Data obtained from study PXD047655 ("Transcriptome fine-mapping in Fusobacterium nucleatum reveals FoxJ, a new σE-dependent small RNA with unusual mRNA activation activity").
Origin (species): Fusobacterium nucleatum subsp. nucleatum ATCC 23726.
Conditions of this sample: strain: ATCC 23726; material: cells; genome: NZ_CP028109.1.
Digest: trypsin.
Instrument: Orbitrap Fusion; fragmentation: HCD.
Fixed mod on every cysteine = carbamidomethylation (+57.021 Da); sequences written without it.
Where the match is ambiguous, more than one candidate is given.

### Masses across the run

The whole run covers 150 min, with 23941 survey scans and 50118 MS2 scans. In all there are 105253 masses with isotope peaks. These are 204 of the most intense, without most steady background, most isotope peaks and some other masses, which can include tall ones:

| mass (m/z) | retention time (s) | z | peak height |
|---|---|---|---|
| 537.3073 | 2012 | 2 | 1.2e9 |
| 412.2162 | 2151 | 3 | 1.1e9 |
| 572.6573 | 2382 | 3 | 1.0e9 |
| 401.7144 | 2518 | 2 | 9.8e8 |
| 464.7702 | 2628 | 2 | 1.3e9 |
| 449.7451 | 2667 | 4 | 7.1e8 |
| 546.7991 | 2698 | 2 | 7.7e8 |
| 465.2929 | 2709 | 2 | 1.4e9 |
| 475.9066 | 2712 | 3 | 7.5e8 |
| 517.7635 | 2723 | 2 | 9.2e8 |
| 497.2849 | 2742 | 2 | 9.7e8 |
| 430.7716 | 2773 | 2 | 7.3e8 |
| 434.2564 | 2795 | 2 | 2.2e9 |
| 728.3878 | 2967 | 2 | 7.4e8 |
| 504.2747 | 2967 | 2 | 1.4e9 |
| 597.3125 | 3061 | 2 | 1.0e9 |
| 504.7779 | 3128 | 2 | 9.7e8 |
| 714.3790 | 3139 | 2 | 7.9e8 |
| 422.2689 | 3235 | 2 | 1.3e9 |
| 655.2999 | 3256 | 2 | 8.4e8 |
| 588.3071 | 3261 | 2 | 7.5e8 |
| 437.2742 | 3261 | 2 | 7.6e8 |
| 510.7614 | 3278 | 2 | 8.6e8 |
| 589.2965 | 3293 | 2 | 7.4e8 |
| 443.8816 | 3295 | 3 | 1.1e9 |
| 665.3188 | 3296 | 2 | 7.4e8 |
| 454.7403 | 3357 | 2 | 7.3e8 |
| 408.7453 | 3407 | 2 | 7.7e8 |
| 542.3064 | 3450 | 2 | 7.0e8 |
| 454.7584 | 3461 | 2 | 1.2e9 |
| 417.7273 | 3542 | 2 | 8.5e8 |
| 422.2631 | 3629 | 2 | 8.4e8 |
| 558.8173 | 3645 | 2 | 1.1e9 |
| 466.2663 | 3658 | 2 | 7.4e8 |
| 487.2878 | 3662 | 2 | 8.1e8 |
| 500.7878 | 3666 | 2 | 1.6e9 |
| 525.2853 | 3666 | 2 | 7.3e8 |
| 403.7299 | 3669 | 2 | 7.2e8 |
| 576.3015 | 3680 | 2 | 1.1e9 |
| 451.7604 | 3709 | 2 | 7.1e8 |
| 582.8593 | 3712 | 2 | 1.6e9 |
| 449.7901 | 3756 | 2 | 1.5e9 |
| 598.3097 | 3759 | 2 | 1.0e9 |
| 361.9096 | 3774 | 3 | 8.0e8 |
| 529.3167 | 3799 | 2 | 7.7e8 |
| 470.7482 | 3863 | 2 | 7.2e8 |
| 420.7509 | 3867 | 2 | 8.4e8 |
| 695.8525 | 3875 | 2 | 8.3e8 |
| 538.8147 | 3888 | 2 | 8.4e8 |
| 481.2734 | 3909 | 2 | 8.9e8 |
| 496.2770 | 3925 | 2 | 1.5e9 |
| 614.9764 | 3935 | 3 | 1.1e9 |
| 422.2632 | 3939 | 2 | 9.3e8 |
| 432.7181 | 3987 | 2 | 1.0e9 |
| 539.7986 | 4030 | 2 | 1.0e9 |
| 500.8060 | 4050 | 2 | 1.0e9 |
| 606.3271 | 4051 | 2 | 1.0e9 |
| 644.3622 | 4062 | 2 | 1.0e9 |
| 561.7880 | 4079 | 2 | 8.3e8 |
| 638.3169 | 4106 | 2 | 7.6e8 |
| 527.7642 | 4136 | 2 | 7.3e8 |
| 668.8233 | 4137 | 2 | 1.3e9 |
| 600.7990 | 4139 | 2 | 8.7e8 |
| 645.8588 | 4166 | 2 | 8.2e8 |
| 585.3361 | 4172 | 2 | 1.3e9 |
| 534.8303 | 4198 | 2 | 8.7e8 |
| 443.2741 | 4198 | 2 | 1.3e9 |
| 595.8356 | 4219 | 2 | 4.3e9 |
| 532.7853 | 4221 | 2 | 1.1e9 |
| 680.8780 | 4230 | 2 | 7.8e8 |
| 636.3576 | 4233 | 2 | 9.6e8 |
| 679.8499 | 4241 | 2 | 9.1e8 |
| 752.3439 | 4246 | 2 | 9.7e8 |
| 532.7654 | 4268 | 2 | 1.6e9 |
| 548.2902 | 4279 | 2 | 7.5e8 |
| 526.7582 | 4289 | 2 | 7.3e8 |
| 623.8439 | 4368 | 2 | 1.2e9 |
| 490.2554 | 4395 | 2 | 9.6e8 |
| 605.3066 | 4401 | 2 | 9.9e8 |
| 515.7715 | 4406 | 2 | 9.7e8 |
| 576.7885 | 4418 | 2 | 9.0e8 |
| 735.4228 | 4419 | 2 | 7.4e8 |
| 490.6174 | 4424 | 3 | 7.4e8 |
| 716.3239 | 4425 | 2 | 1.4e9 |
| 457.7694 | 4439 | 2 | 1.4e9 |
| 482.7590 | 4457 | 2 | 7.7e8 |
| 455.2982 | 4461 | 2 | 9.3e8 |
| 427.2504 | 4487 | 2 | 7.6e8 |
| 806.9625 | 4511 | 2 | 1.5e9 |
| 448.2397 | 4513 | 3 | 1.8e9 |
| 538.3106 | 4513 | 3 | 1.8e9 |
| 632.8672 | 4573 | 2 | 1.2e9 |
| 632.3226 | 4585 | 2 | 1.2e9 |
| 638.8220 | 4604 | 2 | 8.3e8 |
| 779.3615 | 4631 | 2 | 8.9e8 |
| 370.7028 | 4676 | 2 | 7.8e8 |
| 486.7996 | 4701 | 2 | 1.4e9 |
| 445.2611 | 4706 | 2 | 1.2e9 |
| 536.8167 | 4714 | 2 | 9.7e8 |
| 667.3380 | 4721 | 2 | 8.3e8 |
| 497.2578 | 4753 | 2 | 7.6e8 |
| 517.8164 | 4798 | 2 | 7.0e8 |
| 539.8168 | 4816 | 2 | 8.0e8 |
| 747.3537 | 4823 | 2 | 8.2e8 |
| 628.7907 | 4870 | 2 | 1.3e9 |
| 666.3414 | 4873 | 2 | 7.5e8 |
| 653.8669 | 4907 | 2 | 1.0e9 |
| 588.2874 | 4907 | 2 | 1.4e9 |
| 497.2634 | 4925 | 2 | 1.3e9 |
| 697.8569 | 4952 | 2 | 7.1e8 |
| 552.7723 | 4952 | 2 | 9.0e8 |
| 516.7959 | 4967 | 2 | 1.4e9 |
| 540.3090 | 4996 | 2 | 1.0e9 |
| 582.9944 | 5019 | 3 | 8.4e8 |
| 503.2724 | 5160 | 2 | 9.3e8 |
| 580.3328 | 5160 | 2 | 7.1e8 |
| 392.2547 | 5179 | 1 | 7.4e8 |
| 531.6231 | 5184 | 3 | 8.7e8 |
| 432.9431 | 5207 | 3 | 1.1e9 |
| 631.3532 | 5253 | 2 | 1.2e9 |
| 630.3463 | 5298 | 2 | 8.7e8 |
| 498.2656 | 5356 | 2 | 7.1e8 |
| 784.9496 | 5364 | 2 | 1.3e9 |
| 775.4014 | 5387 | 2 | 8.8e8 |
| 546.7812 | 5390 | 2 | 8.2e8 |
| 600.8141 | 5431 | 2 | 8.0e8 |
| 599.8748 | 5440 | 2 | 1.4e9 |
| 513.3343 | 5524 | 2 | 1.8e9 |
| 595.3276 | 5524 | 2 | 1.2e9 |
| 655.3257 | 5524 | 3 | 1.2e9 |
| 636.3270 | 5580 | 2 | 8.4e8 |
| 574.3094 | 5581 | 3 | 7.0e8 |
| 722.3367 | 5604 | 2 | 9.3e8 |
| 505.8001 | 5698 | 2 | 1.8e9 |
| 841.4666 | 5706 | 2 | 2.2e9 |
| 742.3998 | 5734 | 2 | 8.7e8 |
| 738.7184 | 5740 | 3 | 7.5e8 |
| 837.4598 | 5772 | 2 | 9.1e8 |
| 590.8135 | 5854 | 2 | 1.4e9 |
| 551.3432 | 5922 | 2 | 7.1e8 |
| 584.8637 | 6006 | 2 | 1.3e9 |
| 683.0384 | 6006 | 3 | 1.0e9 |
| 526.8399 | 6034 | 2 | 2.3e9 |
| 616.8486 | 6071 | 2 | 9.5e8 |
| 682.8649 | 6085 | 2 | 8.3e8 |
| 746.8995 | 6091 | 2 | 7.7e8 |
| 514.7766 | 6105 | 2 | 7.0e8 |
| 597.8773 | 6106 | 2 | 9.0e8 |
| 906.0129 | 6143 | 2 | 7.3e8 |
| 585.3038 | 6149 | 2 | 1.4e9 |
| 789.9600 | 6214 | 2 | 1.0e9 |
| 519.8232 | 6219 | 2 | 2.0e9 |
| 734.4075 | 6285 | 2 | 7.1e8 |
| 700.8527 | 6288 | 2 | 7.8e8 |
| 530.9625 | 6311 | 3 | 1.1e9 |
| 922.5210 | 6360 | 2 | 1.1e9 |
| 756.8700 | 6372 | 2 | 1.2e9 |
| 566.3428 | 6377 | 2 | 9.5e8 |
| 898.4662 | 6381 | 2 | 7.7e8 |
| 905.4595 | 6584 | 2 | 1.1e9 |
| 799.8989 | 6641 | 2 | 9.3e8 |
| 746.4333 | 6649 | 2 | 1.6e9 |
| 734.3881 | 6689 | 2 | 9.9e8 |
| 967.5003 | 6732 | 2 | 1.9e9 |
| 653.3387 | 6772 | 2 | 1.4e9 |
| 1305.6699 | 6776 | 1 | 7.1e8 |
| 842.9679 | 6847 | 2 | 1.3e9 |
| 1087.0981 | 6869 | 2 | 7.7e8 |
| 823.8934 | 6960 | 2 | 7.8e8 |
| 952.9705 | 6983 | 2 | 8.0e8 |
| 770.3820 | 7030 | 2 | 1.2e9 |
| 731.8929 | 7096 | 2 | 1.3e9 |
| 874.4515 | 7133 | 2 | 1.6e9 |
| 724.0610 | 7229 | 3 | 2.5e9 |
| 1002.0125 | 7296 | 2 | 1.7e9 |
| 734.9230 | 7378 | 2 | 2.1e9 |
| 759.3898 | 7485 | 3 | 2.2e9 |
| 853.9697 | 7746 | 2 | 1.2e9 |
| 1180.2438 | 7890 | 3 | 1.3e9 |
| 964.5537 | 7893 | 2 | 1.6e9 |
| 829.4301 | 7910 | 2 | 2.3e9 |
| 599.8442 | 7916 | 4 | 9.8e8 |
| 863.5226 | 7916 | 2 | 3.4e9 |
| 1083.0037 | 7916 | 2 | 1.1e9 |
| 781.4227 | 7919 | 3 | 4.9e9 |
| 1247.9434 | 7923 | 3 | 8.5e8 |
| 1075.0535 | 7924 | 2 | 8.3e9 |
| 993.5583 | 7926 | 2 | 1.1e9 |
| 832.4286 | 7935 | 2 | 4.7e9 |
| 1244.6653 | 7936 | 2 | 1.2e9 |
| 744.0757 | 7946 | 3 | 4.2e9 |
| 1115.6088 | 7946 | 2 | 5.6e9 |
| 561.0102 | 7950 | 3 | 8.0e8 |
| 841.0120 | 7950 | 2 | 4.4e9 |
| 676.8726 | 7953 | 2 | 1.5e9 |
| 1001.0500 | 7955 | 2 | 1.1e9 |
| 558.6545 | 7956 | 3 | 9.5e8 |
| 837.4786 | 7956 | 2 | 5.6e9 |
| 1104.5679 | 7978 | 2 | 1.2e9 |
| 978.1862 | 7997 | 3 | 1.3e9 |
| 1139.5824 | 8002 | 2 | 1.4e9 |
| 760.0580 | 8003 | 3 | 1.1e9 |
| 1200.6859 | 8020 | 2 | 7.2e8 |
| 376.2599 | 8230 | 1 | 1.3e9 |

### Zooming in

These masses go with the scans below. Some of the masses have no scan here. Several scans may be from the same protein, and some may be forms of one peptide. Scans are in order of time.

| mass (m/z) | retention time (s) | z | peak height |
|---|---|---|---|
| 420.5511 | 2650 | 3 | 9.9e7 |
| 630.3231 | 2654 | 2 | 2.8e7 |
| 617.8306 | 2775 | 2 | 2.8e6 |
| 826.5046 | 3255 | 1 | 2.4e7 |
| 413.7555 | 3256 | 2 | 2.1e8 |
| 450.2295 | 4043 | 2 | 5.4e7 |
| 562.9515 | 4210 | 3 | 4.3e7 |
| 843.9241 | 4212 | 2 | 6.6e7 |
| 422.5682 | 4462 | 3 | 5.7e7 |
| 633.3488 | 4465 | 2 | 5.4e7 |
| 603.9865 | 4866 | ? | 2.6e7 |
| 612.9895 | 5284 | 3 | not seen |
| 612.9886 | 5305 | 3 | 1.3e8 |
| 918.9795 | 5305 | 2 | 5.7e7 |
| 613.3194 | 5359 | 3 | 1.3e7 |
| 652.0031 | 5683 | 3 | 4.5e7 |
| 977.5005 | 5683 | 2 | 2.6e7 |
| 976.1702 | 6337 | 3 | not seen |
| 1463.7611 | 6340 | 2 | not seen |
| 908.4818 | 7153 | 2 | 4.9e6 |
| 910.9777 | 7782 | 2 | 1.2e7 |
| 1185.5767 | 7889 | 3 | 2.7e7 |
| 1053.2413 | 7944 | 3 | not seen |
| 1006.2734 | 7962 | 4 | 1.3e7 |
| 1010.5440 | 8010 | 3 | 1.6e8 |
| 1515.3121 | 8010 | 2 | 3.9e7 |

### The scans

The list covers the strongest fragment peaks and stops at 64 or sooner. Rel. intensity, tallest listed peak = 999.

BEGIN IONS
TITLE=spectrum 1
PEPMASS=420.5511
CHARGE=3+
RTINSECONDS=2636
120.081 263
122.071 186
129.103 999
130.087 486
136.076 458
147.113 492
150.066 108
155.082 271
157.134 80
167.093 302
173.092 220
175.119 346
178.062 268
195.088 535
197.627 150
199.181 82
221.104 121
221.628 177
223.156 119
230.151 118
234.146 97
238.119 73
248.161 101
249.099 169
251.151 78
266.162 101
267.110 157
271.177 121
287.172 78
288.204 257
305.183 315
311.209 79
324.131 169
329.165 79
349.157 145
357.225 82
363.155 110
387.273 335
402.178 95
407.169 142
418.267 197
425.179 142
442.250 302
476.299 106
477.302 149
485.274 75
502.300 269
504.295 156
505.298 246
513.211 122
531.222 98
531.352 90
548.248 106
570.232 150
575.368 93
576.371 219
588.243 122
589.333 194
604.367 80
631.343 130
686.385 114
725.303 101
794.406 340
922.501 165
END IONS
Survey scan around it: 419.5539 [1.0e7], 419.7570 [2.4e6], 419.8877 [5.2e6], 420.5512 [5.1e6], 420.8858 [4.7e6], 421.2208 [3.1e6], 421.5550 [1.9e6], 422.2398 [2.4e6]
Leading candidate: AEHKYEDVLR (0.99)
From: HMGL-like protein (oadA, D5RB19)
What each peak is: 175.119 -> y1 +R, 288.204 -> y2 +L, 387.273 -> y3 +V, 502.300 -> y4 +D, 631.343 -> y5 +E, 794.406 -> y6 +Y, 922.501 -> y7 +K, 271.177 -> y2-NH3, 485.274 -> y4-NH3, 173.092 -> a2, 136.076 -> immonium Y
Further peaks fit a co-eluting peptide: GHETYHIIGTK [z=3] - 147.113 -> y1, 195.088 -> b2, 248.161 -> y2, 305.183 -> y3, 324.131 -> b3, 418.267 -> y4, 425.179 -> b4, 531.352 -> y5, 588.243 -> b5, 725.303 -> b6

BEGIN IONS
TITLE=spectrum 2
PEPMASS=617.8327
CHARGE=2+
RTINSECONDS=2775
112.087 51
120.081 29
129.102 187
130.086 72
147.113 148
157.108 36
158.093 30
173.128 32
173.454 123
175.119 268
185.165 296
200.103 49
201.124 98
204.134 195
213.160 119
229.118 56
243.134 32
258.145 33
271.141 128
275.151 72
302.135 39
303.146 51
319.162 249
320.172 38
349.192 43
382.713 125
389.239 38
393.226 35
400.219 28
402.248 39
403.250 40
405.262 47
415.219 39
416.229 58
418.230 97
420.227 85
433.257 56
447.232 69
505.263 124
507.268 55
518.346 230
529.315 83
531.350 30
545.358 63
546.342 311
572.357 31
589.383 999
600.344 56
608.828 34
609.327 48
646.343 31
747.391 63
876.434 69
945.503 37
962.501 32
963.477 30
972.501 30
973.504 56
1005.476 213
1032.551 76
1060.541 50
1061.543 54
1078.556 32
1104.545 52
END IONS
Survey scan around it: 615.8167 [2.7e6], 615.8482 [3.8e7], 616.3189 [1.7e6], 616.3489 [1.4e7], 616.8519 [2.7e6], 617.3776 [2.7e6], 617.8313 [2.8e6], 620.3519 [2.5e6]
Leading candidate: LVEETRNFAR (0.99)
From: HMGL-like protein (oadA, D5RB19)
What each peak is: 175.119 -> y1 +R, 393.226 -> y3 +FA, 507.268 -> y4 +N, 382.713 -> y6 2+ +TR, 447.232 -> y7 2+ +E, 213.160 -> b2 +LV, 1060.541 -> b9, 157.108 -> y1-H2O, 158.093 -> y1-NH3, 646.343 -> y5-NH3, 747.391 -> y6-NH3, 876.434 -> y7-NH3, 1005.476 -> y8-NH3, 1104.545 -> y9-NH3, 185.165 -> a2, 1032.551 -> a9, 608.828 -> parent-H2O 2+, 112.087 -> immonium R-NH3, 120.081 -> immonium F, 609.327 -> parent-H2O 2+ M+1, 1061.543 -> b9 M+1

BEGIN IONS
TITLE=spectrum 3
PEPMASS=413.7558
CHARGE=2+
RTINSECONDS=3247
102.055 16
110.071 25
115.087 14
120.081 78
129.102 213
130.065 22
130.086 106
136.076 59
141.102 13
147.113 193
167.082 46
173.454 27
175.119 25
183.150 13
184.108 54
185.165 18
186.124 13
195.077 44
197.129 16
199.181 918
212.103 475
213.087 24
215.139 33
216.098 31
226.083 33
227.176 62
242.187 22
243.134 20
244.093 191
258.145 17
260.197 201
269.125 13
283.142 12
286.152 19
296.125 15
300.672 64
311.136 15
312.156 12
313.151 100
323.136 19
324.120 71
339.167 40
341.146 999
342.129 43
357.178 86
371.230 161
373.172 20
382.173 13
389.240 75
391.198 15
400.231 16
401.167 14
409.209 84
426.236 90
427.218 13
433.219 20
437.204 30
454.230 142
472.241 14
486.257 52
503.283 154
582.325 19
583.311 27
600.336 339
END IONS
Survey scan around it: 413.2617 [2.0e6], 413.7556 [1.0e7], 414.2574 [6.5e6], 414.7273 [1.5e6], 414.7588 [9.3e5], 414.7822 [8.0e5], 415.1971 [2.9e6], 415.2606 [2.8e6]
Leading candidate: LIPNEIK (0.99)
From: HMGL-like protein (oadA, D5RB19)
What each peak is: 147.113 -> y1 +K, 260.197 -> y2 +I, 389.240 -> y3 +E, 503.283 -> y4 +N, 600.336 -> y5 +P, 300.672 -> y5 2+, 227.176 -> b2 +LI, 129.102 -> y1-H2O, 130.086 -> y1-NH3, 242.187 -> y2-H2O, 371.230 -> y3-H2O, 486.257 -> y4-NH3, 582.325 -> y5-H2O, 583.311 -> y5-NH3, 199.181 -> a2, 184.108 -> int(PN-CO), 212.103 -> int(PN), 215.139 -> int(EI-CO), 216.098 -> int(NE-CO), 226.083 -> int(NE-H2O), 243.134 -> int(EI), 244.093 -> int(NE), 323.136 -> int(PNE-H2O), 339.167 -> int(NEI-H2O), 341.146 -> int(PNE), 357.178 -> int(NEI), 454.230 -> int(IPNE), 102.055 -> immonium E

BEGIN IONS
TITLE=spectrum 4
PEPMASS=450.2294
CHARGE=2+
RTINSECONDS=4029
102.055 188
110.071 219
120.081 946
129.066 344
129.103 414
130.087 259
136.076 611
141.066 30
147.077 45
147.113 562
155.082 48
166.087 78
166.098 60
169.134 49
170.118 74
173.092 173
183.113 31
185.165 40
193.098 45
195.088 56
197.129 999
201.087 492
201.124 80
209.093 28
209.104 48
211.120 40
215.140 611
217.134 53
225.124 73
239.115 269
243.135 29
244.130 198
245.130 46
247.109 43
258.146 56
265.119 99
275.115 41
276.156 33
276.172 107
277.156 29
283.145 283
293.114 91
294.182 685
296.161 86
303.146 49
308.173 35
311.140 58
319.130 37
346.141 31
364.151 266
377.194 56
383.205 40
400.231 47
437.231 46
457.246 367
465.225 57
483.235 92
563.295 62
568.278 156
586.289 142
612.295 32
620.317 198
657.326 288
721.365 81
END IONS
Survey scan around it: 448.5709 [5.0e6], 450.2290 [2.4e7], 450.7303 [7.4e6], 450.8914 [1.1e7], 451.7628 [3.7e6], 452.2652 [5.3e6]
Leading candidate: EIAEYFK (0.99)
From: HMGL-like protein (oadA, D5RB19)
What each peak is: 147.113 -> y1 +K, 294.182 -> y2 +F, 457.246 -> y3 +Y, 586.289 -> y4 +E, 657.326 -> y5 +A, 243.135 -> b2 +EI, 129.103 -> y1-H2O, 130.087 -> y1-NH3, 276.172 -> y2-H2O, 277.156 -> y2-NH3, 568.278 -> y4-H2O, 377.194 -> y6-NH3 2+, 225.124 -> b2-H2O, 296.161 -> b3-H2O, 102.055 -> a1, 215.140 -> a2, 173.092 -> int(AE-CO), 201.087 -> int(AE), 265.119 -> int(EY-CO), 283.145 -> int(YF-CO), 293.114 -> int(EY), 311.140 -> int(YF), 346.141 -> int(AEY-H2O), 364.151 -> int(AEY), 120.081 -> immonium F, 136.076 -> immonium Y

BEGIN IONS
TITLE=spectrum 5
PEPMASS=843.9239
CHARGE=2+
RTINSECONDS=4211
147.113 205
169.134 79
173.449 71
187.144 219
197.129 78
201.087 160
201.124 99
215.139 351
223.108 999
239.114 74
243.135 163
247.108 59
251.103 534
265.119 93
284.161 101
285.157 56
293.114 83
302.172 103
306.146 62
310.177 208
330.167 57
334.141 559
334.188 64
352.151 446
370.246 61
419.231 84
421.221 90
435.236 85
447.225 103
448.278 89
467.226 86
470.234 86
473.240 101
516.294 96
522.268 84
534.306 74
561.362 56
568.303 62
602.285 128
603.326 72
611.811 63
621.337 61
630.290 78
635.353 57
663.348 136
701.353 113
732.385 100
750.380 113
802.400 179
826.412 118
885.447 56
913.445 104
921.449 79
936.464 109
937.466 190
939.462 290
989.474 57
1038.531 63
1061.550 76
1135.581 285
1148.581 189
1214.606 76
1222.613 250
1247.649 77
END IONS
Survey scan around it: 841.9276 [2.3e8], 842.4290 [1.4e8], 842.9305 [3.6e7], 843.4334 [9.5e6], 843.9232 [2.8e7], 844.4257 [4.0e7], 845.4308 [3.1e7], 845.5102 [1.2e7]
Leading candidate: SYTISPVHTVEYYK (0.99)
From: HMGL-like protein (oadA, D5RB19)
What each peak is: 147.113 -> y1 +K, 310.177 -> y2 +Y, 473.240 -> y3 +Y, 602.285 -> y4 +E, 701.353 -> y5 +V, 802.400 -> y6 +T, 939.462 -> y7 +H, 470.234 -> y7 2+, 1038.531 -> y8 +V, 1135.581 -> y9 +P, 1222.613 -> y10 +S, 611.811 -> y10 2+, 251.103 -> b2 +SY, 352.151 -> b3 +T, 885.447 -> b8, 1214.606 -> b11 +TVE, 921.449 -> y7-H2O, 334.141 -> b3-H2O, 447.225 -> b4-H2O, 223.108 -> a2, 169.134 -> int(PV-CO), 187.144 -> int(TI-CO), 197.129 -> int(PV), 201.124 -> int(IS), 215.139 -> int(TI), 239.114 -> int(HT), 247.108 -> int(YT-H2O), 265.119 -> int(YT), 284.161 -> int(SPV), 293.114 -> int(EY), 302.172 -> int(TIS), 330.167 -> int(TVE), 334.188 -> int(PVH), 421.221 -> int(SPVH), 435.236 -> int(PVHT), 467.226 -> int(HTVE), 534.306 -> int(PVHTV), 663.348 -> int(PVHTVE)

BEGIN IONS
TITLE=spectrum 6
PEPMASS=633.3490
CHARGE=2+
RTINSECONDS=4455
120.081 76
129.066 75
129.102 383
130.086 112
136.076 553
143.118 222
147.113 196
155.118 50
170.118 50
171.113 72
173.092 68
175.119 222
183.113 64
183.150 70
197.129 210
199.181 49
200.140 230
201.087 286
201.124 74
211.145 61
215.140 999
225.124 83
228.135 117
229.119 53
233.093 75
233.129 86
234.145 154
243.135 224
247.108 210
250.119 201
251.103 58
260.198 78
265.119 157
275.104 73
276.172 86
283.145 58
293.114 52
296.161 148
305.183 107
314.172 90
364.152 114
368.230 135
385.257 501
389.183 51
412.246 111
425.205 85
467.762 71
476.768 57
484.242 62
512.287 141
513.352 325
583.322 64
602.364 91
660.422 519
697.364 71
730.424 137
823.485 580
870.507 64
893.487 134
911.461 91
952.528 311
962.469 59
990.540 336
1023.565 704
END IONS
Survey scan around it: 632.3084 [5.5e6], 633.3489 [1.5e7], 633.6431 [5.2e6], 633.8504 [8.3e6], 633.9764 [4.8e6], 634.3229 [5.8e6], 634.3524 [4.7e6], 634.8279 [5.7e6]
Relative to scan 4, this peptide measures about 366.24 Da heavier. Shared peaks include that scan's b2. Shifted by that mass: that scan's y1 to 513.352 (y4 here), y2 to 660.422 (y5 here), y3 to 823.485 (y6 here), y4 to 952.528 (y7 here), y5 to 1023.565 (y8 here).
Leading candidate: EIAEYFKPIR (0.99)
From: HMGL-like protein (oadA, D5RB19)
What each peak is: 175.119 -> y1 +R, 385.257 -> y3 +PI, 513.352 -> y4 +K, 660.422 -> y5 +F, 823.485 -> y6 +Y, 412.246 -> y6 2+, 952.528 -> y7 +E, 476.768 -> y7 2+, 1023.565 -> y8 +A, 512.287 -> y8 2+, 243.135 -> b2 +EI, 314.172 -> b3 +A, 368.230 -> y3-NH3, 467.762 -> y7-H2O 2+, 225.124 -> b2-H2O, 296.161 -> b3-H2O, 425.205 -> b4-H2O, 215.140 -> a2, 173.092 -> int(AE-CO), 183.150 -> int(PI-CO), 201.087 -> int(AE), 211.145 -> int(PI), 265.119 -> int(EY-CO), 275.104 -> int(EY-H2O), 276.172 -> int(FK), 293.114 -> int(EY), 364.152 -> int(AEY), 120.081 -> immonium F, 136.076 -> immonium Y
Further peaks fit a co-eluting peptide: NYPYQLNISR [z=2] - 602.364 -> y5, 730.424 -> y6, 893.487 -> y7, 990.540 -> y8

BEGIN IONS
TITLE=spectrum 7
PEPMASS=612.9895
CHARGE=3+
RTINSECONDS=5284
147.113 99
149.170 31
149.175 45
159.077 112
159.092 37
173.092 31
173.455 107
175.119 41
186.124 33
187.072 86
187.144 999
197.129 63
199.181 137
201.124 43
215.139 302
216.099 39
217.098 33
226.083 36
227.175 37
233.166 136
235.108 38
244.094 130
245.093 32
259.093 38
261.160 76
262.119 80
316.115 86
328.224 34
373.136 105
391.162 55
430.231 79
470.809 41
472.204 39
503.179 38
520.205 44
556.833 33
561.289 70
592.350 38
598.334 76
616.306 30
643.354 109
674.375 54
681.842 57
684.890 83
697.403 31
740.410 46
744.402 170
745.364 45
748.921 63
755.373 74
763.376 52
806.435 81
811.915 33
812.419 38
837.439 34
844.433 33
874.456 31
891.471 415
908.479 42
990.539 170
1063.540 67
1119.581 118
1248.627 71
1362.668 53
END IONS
Leading candidate: TIIFNEEVFTGRPADK (0.99)
From: HMGL-like protein (oadA, D5RB19)
What each peak is: 147.113 -> y1 +K, 430.231 -> y4 +PAD, 643.354 -> y6 +GR, 744.402 -> y7 +T, 891.471 -> y8 +F, 990.539 -> y9 +V, 1119.581 -> y10 +E, 1248.627 -> y11 +E, 1362.668 -> y12 +N, 681.842 -> y12 2+, 755.373 -> y13 2+ +F, 811.915 -> y14 2+ +I, 215.139 -> b2 +TI, 328.224 -> b3 +I, 616.306 -> y11-NH3 2+, 197.129 -> b2-H2O, 187.144 -> a2, 159.077 -> int(TG), 187.072 -> int(AD), 199.181 -> int(II-CO), 216.099 -> int(NE-CO), 226.083 -> int(NE-H2O), 227.175 -> int(II), 233.166 -> int(IF-CO), 244.094 -> int(NE), 259.093 -> int(EE), 261.160 -> int(IF), 262.119 -> int(FN), 373.136 -> int(NEE), 391.162 -> int(FNE), 472.204 -> int(NEEV), 520.205 -> int(FNEE), 812.419 -> y14 2+ M+1

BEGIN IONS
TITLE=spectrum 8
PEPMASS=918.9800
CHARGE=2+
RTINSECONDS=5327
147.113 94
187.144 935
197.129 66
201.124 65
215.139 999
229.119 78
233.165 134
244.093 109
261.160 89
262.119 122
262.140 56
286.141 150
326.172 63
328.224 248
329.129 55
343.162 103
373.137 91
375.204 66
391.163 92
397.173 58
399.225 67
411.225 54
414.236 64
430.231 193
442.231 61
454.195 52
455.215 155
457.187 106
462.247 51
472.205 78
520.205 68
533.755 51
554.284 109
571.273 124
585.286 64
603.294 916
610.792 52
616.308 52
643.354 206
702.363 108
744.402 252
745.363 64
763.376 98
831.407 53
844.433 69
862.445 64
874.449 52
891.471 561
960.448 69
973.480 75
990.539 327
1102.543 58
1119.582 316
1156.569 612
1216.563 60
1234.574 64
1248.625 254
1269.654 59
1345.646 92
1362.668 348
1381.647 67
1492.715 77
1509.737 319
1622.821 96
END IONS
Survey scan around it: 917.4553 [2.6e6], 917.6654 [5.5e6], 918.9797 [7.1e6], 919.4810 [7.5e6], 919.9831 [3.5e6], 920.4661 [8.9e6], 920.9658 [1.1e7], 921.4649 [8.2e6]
Same neutral mass as scan 7, at another charge. Recurring here: that scan's y4, y6, y7, y8, y9, y10, y11 and y12.
Leading candidate: TIIFNEEVFTGRPADK (0.99)
From: HMGL-like protein (oadA, D5RB19)
What each peak is: 147.113 -> y1 +K, 262.140 -> y2 +D, 430.231 -> y4 +PA, 643.354 -> y6 +GR, 744.402 -> y7 +T, 891.471 -> y8 +F, 990.539 -> y9 +V, 1119.582 -> y10 +E, 1248.625 -> y11 +E, 1362.668 -> y12 +N, 1509.737 -> y13 +F, 1622.821 -> y14 +I, 215.139 -> b2 +TI, 328.224 -> b3 +I, 874.449 -> y8-NH3, 616.308 -> y11-NH3 2+, 1345.646 -> y12-NH3, 1492.715 -> y13-NH3, 197.129 -> b2-H2O, 187.144 -> a2, 201.124 -> int(EV-CO), 229.119 -> int(EV), 233.165 -> int(IF-CO), 244.093 -> int(NE), 261.160 -> int(IF), 262.119 -> int(FN), 373.137 -> int(NEE), 375.204 -> int(IFN), 391.163 -> int(FNE), 462.247 -> int(FTGR), 472.205 -> int(NEEV), 520.205 -> int(FNEE)

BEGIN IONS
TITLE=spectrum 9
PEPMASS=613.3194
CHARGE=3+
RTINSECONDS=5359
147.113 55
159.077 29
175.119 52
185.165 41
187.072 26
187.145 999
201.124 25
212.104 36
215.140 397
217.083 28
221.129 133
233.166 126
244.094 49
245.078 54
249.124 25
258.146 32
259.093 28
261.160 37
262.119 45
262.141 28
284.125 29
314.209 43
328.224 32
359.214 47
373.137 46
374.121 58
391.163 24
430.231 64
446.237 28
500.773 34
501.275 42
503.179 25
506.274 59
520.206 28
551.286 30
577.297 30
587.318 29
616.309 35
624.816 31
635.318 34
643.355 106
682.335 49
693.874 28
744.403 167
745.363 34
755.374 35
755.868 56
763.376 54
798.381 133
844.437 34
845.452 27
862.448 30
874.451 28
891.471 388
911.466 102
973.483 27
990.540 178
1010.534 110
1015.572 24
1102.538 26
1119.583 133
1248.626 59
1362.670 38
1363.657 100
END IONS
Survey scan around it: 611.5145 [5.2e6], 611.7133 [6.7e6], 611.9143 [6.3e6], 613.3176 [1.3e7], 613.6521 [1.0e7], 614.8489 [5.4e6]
Leading candidate: TIIFDEEVFTGRPADK (0.99)
From: HMGL-like protein (oadA, D5RB19) (or a close relative)
What each peak is: 147.113 -> y1 +K, 262.141 -> y2 +D, 430.231 -> y4 +PA, 643.355 -> y6 +GR, 744.403 -> y7 +T, 891.471 -> y8 +F, 446.237 -> y8 2+, 990.540 -> y9 +V, 1119.583 -> y10 +E, 1248.626 -> y11 +E, 624.816 -> y11 2+, 1363.657 -> y12 +D, 682.335 -> y12 2+, 755.868 -> y13 2+ +F, 215.140 -> b2 +TI, 328.224 -> b3 +I, 874.451 -> y8-NH3, 551.286 -> y10-H2O 2+, 616.309 -> y11-NH3 2+, 187.145 -> a2, 159.077 -> int(TG), 187.072 -> int(AD), 217.083 -> int(DE-CO), 221.129 -> int(FT-CO), 233.166 -> int(IF-CO), 245.078 -> int(DE), 249.124 -> int(FT), 259.093 -> int(EE), 261.160 -> int(IF), 284.125 -> int(PAD), 374.121 -> int(DEE)

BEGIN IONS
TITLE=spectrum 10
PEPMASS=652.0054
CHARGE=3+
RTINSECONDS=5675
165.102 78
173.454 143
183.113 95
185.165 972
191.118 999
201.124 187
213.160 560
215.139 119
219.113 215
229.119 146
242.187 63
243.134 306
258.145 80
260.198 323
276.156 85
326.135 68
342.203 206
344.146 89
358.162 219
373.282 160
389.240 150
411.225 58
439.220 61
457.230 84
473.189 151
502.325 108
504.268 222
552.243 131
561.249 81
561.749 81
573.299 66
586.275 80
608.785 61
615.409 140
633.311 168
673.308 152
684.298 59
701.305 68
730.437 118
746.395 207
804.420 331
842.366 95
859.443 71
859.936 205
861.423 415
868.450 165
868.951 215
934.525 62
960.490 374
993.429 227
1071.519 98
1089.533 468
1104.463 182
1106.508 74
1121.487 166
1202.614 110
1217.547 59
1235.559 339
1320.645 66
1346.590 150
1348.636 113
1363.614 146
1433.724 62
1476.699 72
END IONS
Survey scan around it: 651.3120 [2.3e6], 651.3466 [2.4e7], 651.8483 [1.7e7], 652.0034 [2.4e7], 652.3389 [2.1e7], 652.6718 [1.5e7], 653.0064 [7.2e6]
Leading candidate: AFQGTERETGFDLELLK (0.99)
From: HMGL-like protein (oadA, D5RB19)
What each peak is: 260.198 -> y2 +LK, 373.282 -> y3 +L, 502.325 -> y4 +E, 615.409 -> y5 +L, 730.437 -> y6 +D, 934.525 -> y8 +GF, 804.420 -> y14 2+, 868.450 -> y15 2+ +Q, 219.113 -> b2 +AF, 242.187 -> y2-H2O, 859.443 -> y15-H2O 2+, 859.936 -> y15-NH3 2+, 191.118 -> a2, 358.162 -> int(DLE), 868.951 -> y15 2+ M+1
Further peaks fit a co-eluting peptide: VLEVDLEDLEK [z=2] - 213.160 -> b2, 276.156 -> y2, 342.203 -> b3, 389.240 -> y3, 504.268 -> y4, 633.311 -> y5, 746.395 -> y6, 861.423 -> y7, 960.490 -> y8, 1089.533 -> y9, 1202.614 -> y10

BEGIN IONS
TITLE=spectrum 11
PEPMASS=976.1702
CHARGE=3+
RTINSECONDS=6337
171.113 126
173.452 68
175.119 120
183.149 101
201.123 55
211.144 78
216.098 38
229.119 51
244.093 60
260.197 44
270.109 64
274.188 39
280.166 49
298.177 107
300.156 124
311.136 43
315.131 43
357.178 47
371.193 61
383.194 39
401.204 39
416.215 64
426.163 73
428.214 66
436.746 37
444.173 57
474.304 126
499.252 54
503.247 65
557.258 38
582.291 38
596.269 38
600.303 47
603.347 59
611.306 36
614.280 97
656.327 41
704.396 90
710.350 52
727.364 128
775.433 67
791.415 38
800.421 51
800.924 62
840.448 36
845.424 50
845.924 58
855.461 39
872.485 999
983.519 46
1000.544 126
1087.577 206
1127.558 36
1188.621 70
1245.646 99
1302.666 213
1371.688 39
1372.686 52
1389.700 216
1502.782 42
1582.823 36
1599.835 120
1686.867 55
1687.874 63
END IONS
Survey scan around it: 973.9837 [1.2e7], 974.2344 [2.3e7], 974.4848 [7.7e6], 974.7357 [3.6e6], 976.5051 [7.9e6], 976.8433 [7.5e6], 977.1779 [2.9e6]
Leading candidate: AVEAGADIIDTAISPLSGGTSQPATESIVR (0.99)
From: HMGL-like protein (oadA, D5RB19)
What each peak is: 175.119 -> y1 +R, 274.188 -> y2 +V, 474.304 -> y4 +SI, 603.347 -> y5 +E, 704.396 -> y6 +T, 775.433 -> y7 +A, 872.485 -> y8 +P, 436.746 -> y8 2+, 1000.544 -> y9 +Q, 1087.577 -> y10 +S, 1188.621 -> y11 +T, 1245.646 -> y12 +G, 1302.666 -> y13 +G, 1389.700 -> y14 +S, 1502.782 -> y15 +L, 1599.835 -> y16 +P, 800.421 -> y16 2+, 1686.867 -> y17 +S, 171.113 -> b2 +AV, 300.156 -> b3 +E, 371.193 -> b4 +A, 428.214 -> b5 +G, 499.252 -> b6 +A, 614.280 -> b7 +D, 727.364 -> b8 +I, 840.448 -> b9 +I, 1127.558 -> b12 +DTA, 855.461 -> y8-NH3, 983.519 -> y9-NH3, 1371.688 -> y14-H2O, 1582.823 -> y16-NH3, 791.415 -> y16-H2O 2+, 596.269 -> b7-H2O, 183.149 -> int(PL-CO), 201.123 -> int(IS), 211.144 -> int(PL), 216.098 -> int(SQ), 229.119 -> int(VE), 244.093 -> int(GAD), 280.166 -> int(ISP-H2O), 298.177 -> int(ISP), 315.131 -> int(AGAD), 357.178 -> int(VEAG), 401.204 -> int(IDTA), 800.924 -> y16 2+ M+1, 1372.686 -> y14-H2O M+1, 1687.874 -> y17 M+1

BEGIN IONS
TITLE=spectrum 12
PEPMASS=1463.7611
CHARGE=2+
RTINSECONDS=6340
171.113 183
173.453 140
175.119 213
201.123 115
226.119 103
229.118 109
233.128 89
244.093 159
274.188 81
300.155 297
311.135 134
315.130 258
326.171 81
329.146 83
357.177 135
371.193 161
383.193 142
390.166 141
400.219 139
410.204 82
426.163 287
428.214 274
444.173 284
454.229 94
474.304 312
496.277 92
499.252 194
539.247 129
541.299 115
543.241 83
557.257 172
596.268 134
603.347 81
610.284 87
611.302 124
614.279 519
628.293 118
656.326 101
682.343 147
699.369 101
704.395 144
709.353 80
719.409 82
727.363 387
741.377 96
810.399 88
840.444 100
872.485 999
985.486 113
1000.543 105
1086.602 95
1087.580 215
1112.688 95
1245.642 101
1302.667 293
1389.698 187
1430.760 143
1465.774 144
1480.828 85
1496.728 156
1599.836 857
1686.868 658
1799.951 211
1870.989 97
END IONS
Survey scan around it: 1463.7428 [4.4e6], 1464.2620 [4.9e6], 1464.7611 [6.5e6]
The same neutral mass as scan 11, at another charge and at about the same time. The peaks in common include that scan's y8, y9, y10, y12, y13, y14, y16 and y17.
Leading candidate: AVEAGADIIDTAISPLSGGTSQPATESIVR (0.99)
From: HMGL-like protein (oadA, D5RB19)
What each peak is: 175.119 -> y1 +R, 274.188 -> y2 +V, 474.304 -> y4 +SI, 603.347 -> y5 +E, 704.395 -> y6 +T, 872.485 -> y8 +PA, 1000.543 -> y9 +Q, 1087.580 -> y10 +S, 1245.642 -> y12 +GT, 1302.667 -> y13 +G, 1389.698 -> y14 +S, 1599.836 -> y16 +PL, 1686.868 -> y17 +S, 1799.951 -> y18 +I, 1870.989 -> y19 +A, 171.113 -> b2 +AV, 300.155 -> b3 +E, 371.193 -> b4 +A, 428.214 -> b5 +G, 499.252 -> b6 +A, 614.279 -> b7 +D, 727.363 -> b8 +I, 840.444 -> b9 +I, 410.204 -> b5-H2O, 596.268 -> b7-H2O, 709.353 -> b8-H2O, 400.219 -> a5, 699.369 -> a8, 201.123 -> int(IS), 226.119 -> int(QP), 229.118 -> int(VE), 244.093 -> int(GAD), 315.130 -> int(AGAD), 329.146 -> int(EAGA), 357.177 -> int(VEAG)

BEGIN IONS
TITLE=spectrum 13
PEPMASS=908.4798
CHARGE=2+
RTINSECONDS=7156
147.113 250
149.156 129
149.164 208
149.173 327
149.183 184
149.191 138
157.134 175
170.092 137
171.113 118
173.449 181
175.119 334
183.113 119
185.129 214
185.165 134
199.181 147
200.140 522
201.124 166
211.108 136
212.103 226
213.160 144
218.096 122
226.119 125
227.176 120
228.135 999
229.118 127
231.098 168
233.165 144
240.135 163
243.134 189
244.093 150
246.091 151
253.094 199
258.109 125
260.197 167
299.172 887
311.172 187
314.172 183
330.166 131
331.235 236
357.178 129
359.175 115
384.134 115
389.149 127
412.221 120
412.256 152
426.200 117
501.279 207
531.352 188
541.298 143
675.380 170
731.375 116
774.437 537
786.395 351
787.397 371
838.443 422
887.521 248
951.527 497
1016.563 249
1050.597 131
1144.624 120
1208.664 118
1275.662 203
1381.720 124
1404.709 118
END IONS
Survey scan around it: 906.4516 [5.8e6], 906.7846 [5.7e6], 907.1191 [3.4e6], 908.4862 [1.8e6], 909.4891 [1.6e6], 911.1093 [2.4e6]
Leading candidate: NLALEMQEIGADSIAIK (0.99)
From: HMGL-like protein (oadA, D5RB19)
What each peak is: 147.113 -> y1 +K, 260.197 -> y2 +I, 331.235 -> y3 +A, 531.352 -> y5 +SI, 774.437 -> y8 +GAD, 887.521 -> y9 +I, 1016.563 -> y10 +E, 1144.624 -> y11 +Q, 1275.662 -> y12 +M, 1404.709 -> y13 +E, 228.135 -> b2 +NL, 299.172 -> b3 +A, 412.256 -> b4 +L, 541.298 -> b5 +E, 211.108 -> b2-NH3, 200.140 -> a2, 157.134 -> int(LA-CO), 171.113 -> int(IG), 183.113 -> int(SI-H2O), 185.129 -> int(LA), 201.124 -> int(SI), 243.134 -> int(LE), 244.093 -> int(GAD), 258.109 -> int(QE), 314.172 -> int(ALE), 357.178 -> int(IGAD), 389.149 -> int(EMQ)

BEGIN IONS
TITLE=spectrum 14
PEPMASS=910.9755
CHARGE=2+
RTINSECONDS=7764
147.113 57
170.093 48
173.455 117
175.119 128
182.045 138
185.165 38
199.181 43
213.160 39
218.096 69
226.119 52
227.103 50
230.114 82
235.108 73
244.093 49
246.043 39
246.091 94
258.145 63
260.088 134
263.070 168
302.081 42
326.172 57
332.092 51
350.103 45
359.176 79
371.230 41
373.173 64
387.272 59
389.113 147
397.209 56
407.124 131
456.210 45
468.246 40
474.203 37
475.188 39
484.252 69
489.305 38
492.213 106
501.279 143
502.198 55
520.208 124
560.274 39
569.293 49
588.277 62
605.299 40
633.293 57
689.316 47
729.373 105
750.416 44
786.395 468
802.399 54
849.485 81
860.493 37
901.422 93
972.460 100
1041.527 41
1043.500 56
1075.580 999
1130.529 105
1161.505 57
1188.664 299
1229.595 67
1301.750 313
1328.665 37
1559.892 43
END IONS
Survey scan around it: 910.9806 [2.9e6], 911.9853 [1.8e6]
Leading candidate: DM[Oxidation]SGILLPEVAYELVR (0.99)
From: HMGL-like protein (oadA, D5RB19)
What each peak is: 175.119 -> y1 +R, 387.272 -> y3 +LV, 750.416 -> y6 +AYE, 849.485 -> y7 +V, 1075.580 -> y9 +PE, 1188.664 -> y10 +L, 1301.750 -> y11 +L, 263.070 -> b2 +DM[Oxidation], 350.103 -> b3 +S, 407.124 -> b4 +G, 520.208 -> b5 +I, 633.293 -> b6 +L, 332.092 -> b3-H2O, 389.113 -> b4-H2O, 456.210 -> b5-CH4SO, 502.198 -> b5-H2O, 569.293 -> b6-CH4SO, 492.213 -> a5, 605.299 -> a6, 185.165 -> int(LV-CO), 213.160 -> int(LV), 227.103 -> int(PE), 235.108 -> int(AY), 258.145 -> int(SGI), 326.172 -> int(PEV), 371.230 -> int(SGIL), 397.209 -> int(PEVA), 560.274 -> int(PEVAY), 689.316 -> int(PEVAYE)

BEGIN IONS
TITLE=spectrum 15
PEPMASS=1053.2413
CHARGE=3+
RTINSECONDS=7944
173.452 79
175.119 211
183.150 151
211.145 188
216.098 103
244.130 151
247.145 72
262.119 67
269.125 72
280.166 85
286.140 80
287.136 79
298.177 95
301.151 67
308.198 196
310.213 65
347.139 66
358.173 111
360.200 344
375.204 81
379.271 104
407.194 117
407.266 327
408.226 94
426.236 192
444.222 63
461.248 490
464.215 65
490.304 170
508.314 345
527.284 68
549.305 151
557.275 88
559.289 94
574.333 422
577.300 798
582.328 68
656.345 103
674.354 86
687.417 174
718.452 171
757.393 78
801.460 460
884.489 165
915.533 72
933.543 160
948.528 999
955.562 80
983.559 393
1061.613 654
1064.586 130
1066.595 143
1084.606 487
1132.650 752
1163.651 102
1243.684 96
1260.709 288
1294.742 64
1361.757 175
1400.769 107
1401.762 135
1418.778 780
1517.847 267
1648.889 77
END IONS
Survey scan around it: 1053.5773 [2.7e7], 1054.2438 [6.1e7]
Leading candidate: KDLGYPPLVTPLSQMVGTQAIFNILTGQR (0.99)
From: HMGL-like protein (oadA, D5RB19)
What each peak is: 175.119 -> y1 +R, 360.200 -> y3 +GQ, 461.248 -> y4 +T, 574.333 -> y5 +L, 687.417 -> y6 +I, 801.460 -> y7 +N, 948.528 -> y8 +F, 1061.613 -> y9 +I, 1132.650 -> y10 +A, 1260.709 -> y11 +Q, 1361.757 -> y12 +T, 1418.778 -> y13 +G, 1517.847 -> y14 +V, 1648.889 -> y15 +M, 244.130 -> b2 +KD, 577.300 -> b5 +LGY, 674.354 -> b6 +P, 884.489 -> b8 +PL, 983.559 -> b9 +V, 1084.606 -> b10 +T, 1294.742 -> b12 +PL, 444.222 -> y4-NH3, 1243.684 -> y11-NH3, 1400.769 -> y13-H2O, 1401.762 -> y13-NH3, 559.289 -> b5-H2O, 656.345 -> b6-H2O, 1066.595 -> b10-H2O, 1163.651 -> b11-H2O, 582.328 -> b11-H2O 2+, 549.305 -> a5, 955.562 -> a9, 183.150 -> int(PL-CO), 211.145 -> int(PL), 216.098 -> int(SQ), 262.119 -> int(FN), 269.125 -> int(GTQ-H2O), 280.166 -> int(VTP-H2O), 286.140 -> int(DLG), 287.136 -> int(GTQ), 298.177 -> int(VTP), 301.151 -> int(TQA), 308.198 -> int(PPL), 310.213 -> int(PLV), 347.139 -> int(SQM), 358.173 -> int(GTQA), 375.204 -> int(IFN), 407.266 -> int(PPLV), 426.236 -> int(PLSQ), 508.314 -> int(PPLVT), 557.275 -> int(PLSQM)

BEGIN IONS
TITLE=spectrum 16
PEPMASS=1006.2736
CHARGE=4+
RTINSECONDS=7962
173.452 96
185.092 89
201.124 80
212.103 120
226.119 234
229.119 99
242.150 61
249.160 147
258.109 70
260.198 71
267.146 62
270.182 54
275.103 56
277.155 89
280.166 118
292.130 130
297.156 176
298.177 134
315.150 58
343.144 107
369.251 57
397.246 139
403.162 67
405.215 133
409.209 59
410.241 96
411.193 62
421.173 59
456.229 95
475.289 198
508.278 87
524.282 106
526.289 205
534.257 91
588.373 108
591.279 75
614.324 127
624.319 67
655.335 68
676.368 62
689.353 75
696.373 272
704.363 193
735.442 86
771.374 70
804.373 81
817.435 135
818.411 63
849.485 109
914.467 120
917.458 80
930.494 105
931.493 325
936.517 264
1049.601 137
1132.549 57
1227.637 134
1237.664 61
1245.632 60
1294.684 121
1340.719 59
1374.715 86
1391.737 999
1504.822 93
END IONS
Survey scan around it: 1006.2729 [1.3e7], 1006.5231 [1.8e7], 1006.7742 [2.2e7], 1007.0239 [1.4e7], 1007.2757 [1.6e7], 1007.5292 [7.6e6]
Leading candidate: YLQEGILNPQALMTEPSIVEYQLPGGMLSNFLSQLK (0.99)
From: HMGL-like protein (oadA, D5RB19)
What each peak is: 260.198 -> y2 +LK, 475.289 -> y4 +SQ, 588.373 -> y5 +L, 735.442 -> y6 +F, 849.485 -> y7 +N, 936.517 -> y8 +S, 1049.601 -> y9 +L, 1237.664 -> y11 +GM, 1294.684 -> y12 +G, 1391.737 -> y13 +P, 696.373 -> y13 2+, 1504.822 -> y14 +L, 277.155 -> b2 +YL, 405.215 -> b3 +Q, 534.257 -> b4 +E, 591.279 -> b5 +G, 704.363 -> b6 +I, 931.493 -> b8 +LN, 1227.637 -> b11 +PQA, 1340.719 -> b12 +L, 1374.715 -> y13-NH3, 914.467 -> b8-NH3, 249.160 -> a2, 676.368 -> a6, 185.092 -> int(PS), 201.124 -> int(SI), 212.103 -> int(NP), 226.119 -> int(PQ), 229.119 -> int(VE), 242.150 -> int(LQ), 258.109 -> int(QE), 280.166 -> int(PSI-H2O), 292.130 -> int(YQ), 297.156 -> int(PQA), 298.177 -> int(PSI), 343.144 -> int(PGGM), 397.246 -> int(PSIV), 403.162 -> int(EYQ-H2O), 410.241 -> int(PQAL), 421.173 -> int(EYQ), 456.229 -> int(PGGML), 526.289 -> int(PSIVE), 689.353 -> int(PSIVEY)

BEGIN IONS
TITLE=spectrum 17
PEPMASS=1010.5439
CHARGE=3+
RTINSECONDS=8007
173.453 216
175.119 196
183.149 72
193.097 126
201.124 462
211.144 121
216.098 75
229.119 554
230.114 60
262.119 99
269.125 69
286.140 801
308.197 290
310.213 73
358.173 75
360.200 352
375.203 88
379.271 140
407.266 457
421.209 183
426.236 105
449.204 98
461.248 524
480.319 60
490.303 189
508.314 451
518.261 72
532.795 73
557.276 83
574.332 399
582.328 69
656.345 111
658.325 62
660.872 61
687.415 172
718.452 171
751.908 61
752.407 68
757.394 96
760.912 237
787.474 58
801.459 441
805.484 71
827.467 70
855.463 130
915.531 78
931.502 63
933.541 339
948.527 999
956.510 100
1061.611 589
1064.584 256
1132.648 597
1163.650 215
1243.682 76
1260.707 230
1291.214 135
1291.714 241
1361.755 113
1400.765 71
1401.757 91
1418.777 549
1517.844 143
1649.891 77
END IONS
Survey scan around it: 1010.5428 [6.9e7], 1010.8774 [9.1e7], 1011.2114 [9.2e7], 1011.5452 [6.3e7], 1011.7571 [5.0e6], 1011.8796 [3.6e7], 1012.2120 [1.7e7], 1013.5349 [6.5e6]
Compared with scan 15, this peptide measures about 128.09 Da lighter. Recurring here: that scan's y7, y8, y9, y10, y11, y12, y13 and y14. Moved by the same mass: scan 15's b5 to 449.204 (b4 here), b9 to 855.463 (b8 here), b10 to 956.510 (b9 here).
Leading candidate: DLGYPPLVTPLSQMVGTQAIFNILTGQR (0.99)
From: HMGL-like protein (oadA, D5RB19)
What each peak is: 175.119 -> y1 +R, 360.200 -> y3 +GQ, 461.248 -> y4 +T, 574.332 -> y5 +L, 687.415 -> y6 +I, 801.459 -> y7 +N, 948.527 -> y8 +F, 1061.611 -> y9 +I, 1132.648 -> y10 +A, 1260.707 -> y11 +Q, 1361.755 -> y12 +T, 1418.777 -> y13 +G, 1517.844 -> y14 +V, 1291.214 -> y24 2+, 229.119 -> b2 +DL, 286.140 -> b3 +G, 449.204 -> b4 +Y, 855.463 -> b8, 956.510 -> b9 +T, 931.502 -> y8-NH3, 1243.682 -> y11-NH3, 1400.765 -> y13-H2O, 1401.757 -> y13-NH3, 201.124 -> a2, 421.209 -> a4, 827.467 -> a8, 183.149 -> int(PL-CO), 211.144 -> int(PL), 216.098 -> int(SQ), 230.114 -> int(TQ), 262.119 -> int(FN), 308.197 -> int(PPL), 310.213 -> int(PLV), 358.173 -> int(GTQA), 375.203 -> int(IFN), 407.266 -> int(PPLV), 426.236 -> int(PLSQ), 508.314 -> int(PPLVT), 557.276 -> int(PLSQM), 656.345 -> int(PLSQMV), 1291.714 -> y24 2+ M+1

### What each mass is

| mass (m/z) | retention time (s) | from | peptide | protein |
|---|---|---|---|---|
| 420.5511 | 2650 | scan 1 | AEHKYEDVLR | oadA |
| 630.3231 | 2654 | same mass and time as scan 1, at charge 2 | AEHKYEDVLR | oadA |
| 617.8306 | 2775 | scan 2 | LVEETRNFAR | oadA |
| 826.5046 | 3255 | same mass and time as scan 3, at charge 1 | LIPNEIK | oadA |
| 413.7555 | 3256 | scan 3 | LIPNEIK | oadA |
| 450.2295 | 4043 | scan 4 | EIAEYFK | oadA |
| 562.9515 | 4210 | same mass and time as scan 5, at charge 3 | SYTISPVHTVEYYK | oadA |
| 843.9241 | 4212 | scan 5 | SYTISPVHTVEYYK | oadA |
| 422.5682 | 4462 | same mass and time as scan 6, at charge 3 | EIAEYFKPIR | oadA |
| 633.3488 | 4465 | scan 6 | EIAEYFKPIR | oadA |
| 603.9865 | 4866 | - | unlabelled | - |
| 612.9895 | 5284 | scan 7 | TIIFNEEVFTGRPADK | oadA |
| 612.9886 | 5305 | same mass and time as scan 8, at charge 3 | TIIFNEEVFTGRPADK | oadA |
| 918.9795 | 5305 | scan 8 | TIIFNEEVFTGRPADK | oadA |
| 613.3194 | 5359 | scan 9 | TIIFDEEVFTGRPADK | oadA (or a close relative) |
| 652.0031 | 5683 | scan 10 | AFQGTERETGFDLELLK | oadA |
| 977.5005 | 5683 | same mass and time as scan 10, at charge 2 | AFQGTERETGFDLELLK | oadA |
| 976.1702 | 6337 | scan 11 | AVEAGADIIDTAISPLSGGTSQPATESIVR | oadA |
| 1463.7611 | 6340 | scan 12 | AVEAGADIIDTAISPLSGGTSQPATESIVR | oadA |
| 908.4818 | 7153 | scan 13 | NLALEMQEIGADSIAIK | oadA |
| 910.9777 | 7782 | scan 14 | DM[Oxidation]SGILLPEVAYELVR | oadA |
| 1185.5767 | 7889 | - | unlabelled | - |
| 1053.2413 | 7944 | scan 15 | KDLGYPPLVTPLSQMVGTQAIFNILTGQR | oadA |
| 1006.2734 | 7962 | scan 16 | YLQEGILNPQALMTEPSIVEYQLPGGMLSNFLSQLK | oadA |
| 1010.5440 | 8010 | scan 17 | DLGYPPLVTPLSQMVGTQAIFNILTGQR | oadA |
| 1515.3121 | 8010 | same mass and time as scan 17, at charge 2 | DLGYPPLVTPLSQMVGTQAIFNILTGQR | oadA |

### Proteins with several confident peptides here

- Scans 1, 2, 3, 4, 5, 6, 7, 8, 9, 10, 11, 12, 13, 14, 15, 16 and 17: 15 peptides of HMGL-like protein (oadA, D5RB19). These scans cover residues 144-190, 218-274, 277-312, 316-325, 332-360, 363-369, 390-405 and 413-422 of its 448 residues. 1 of the peptides could also come from a close relative.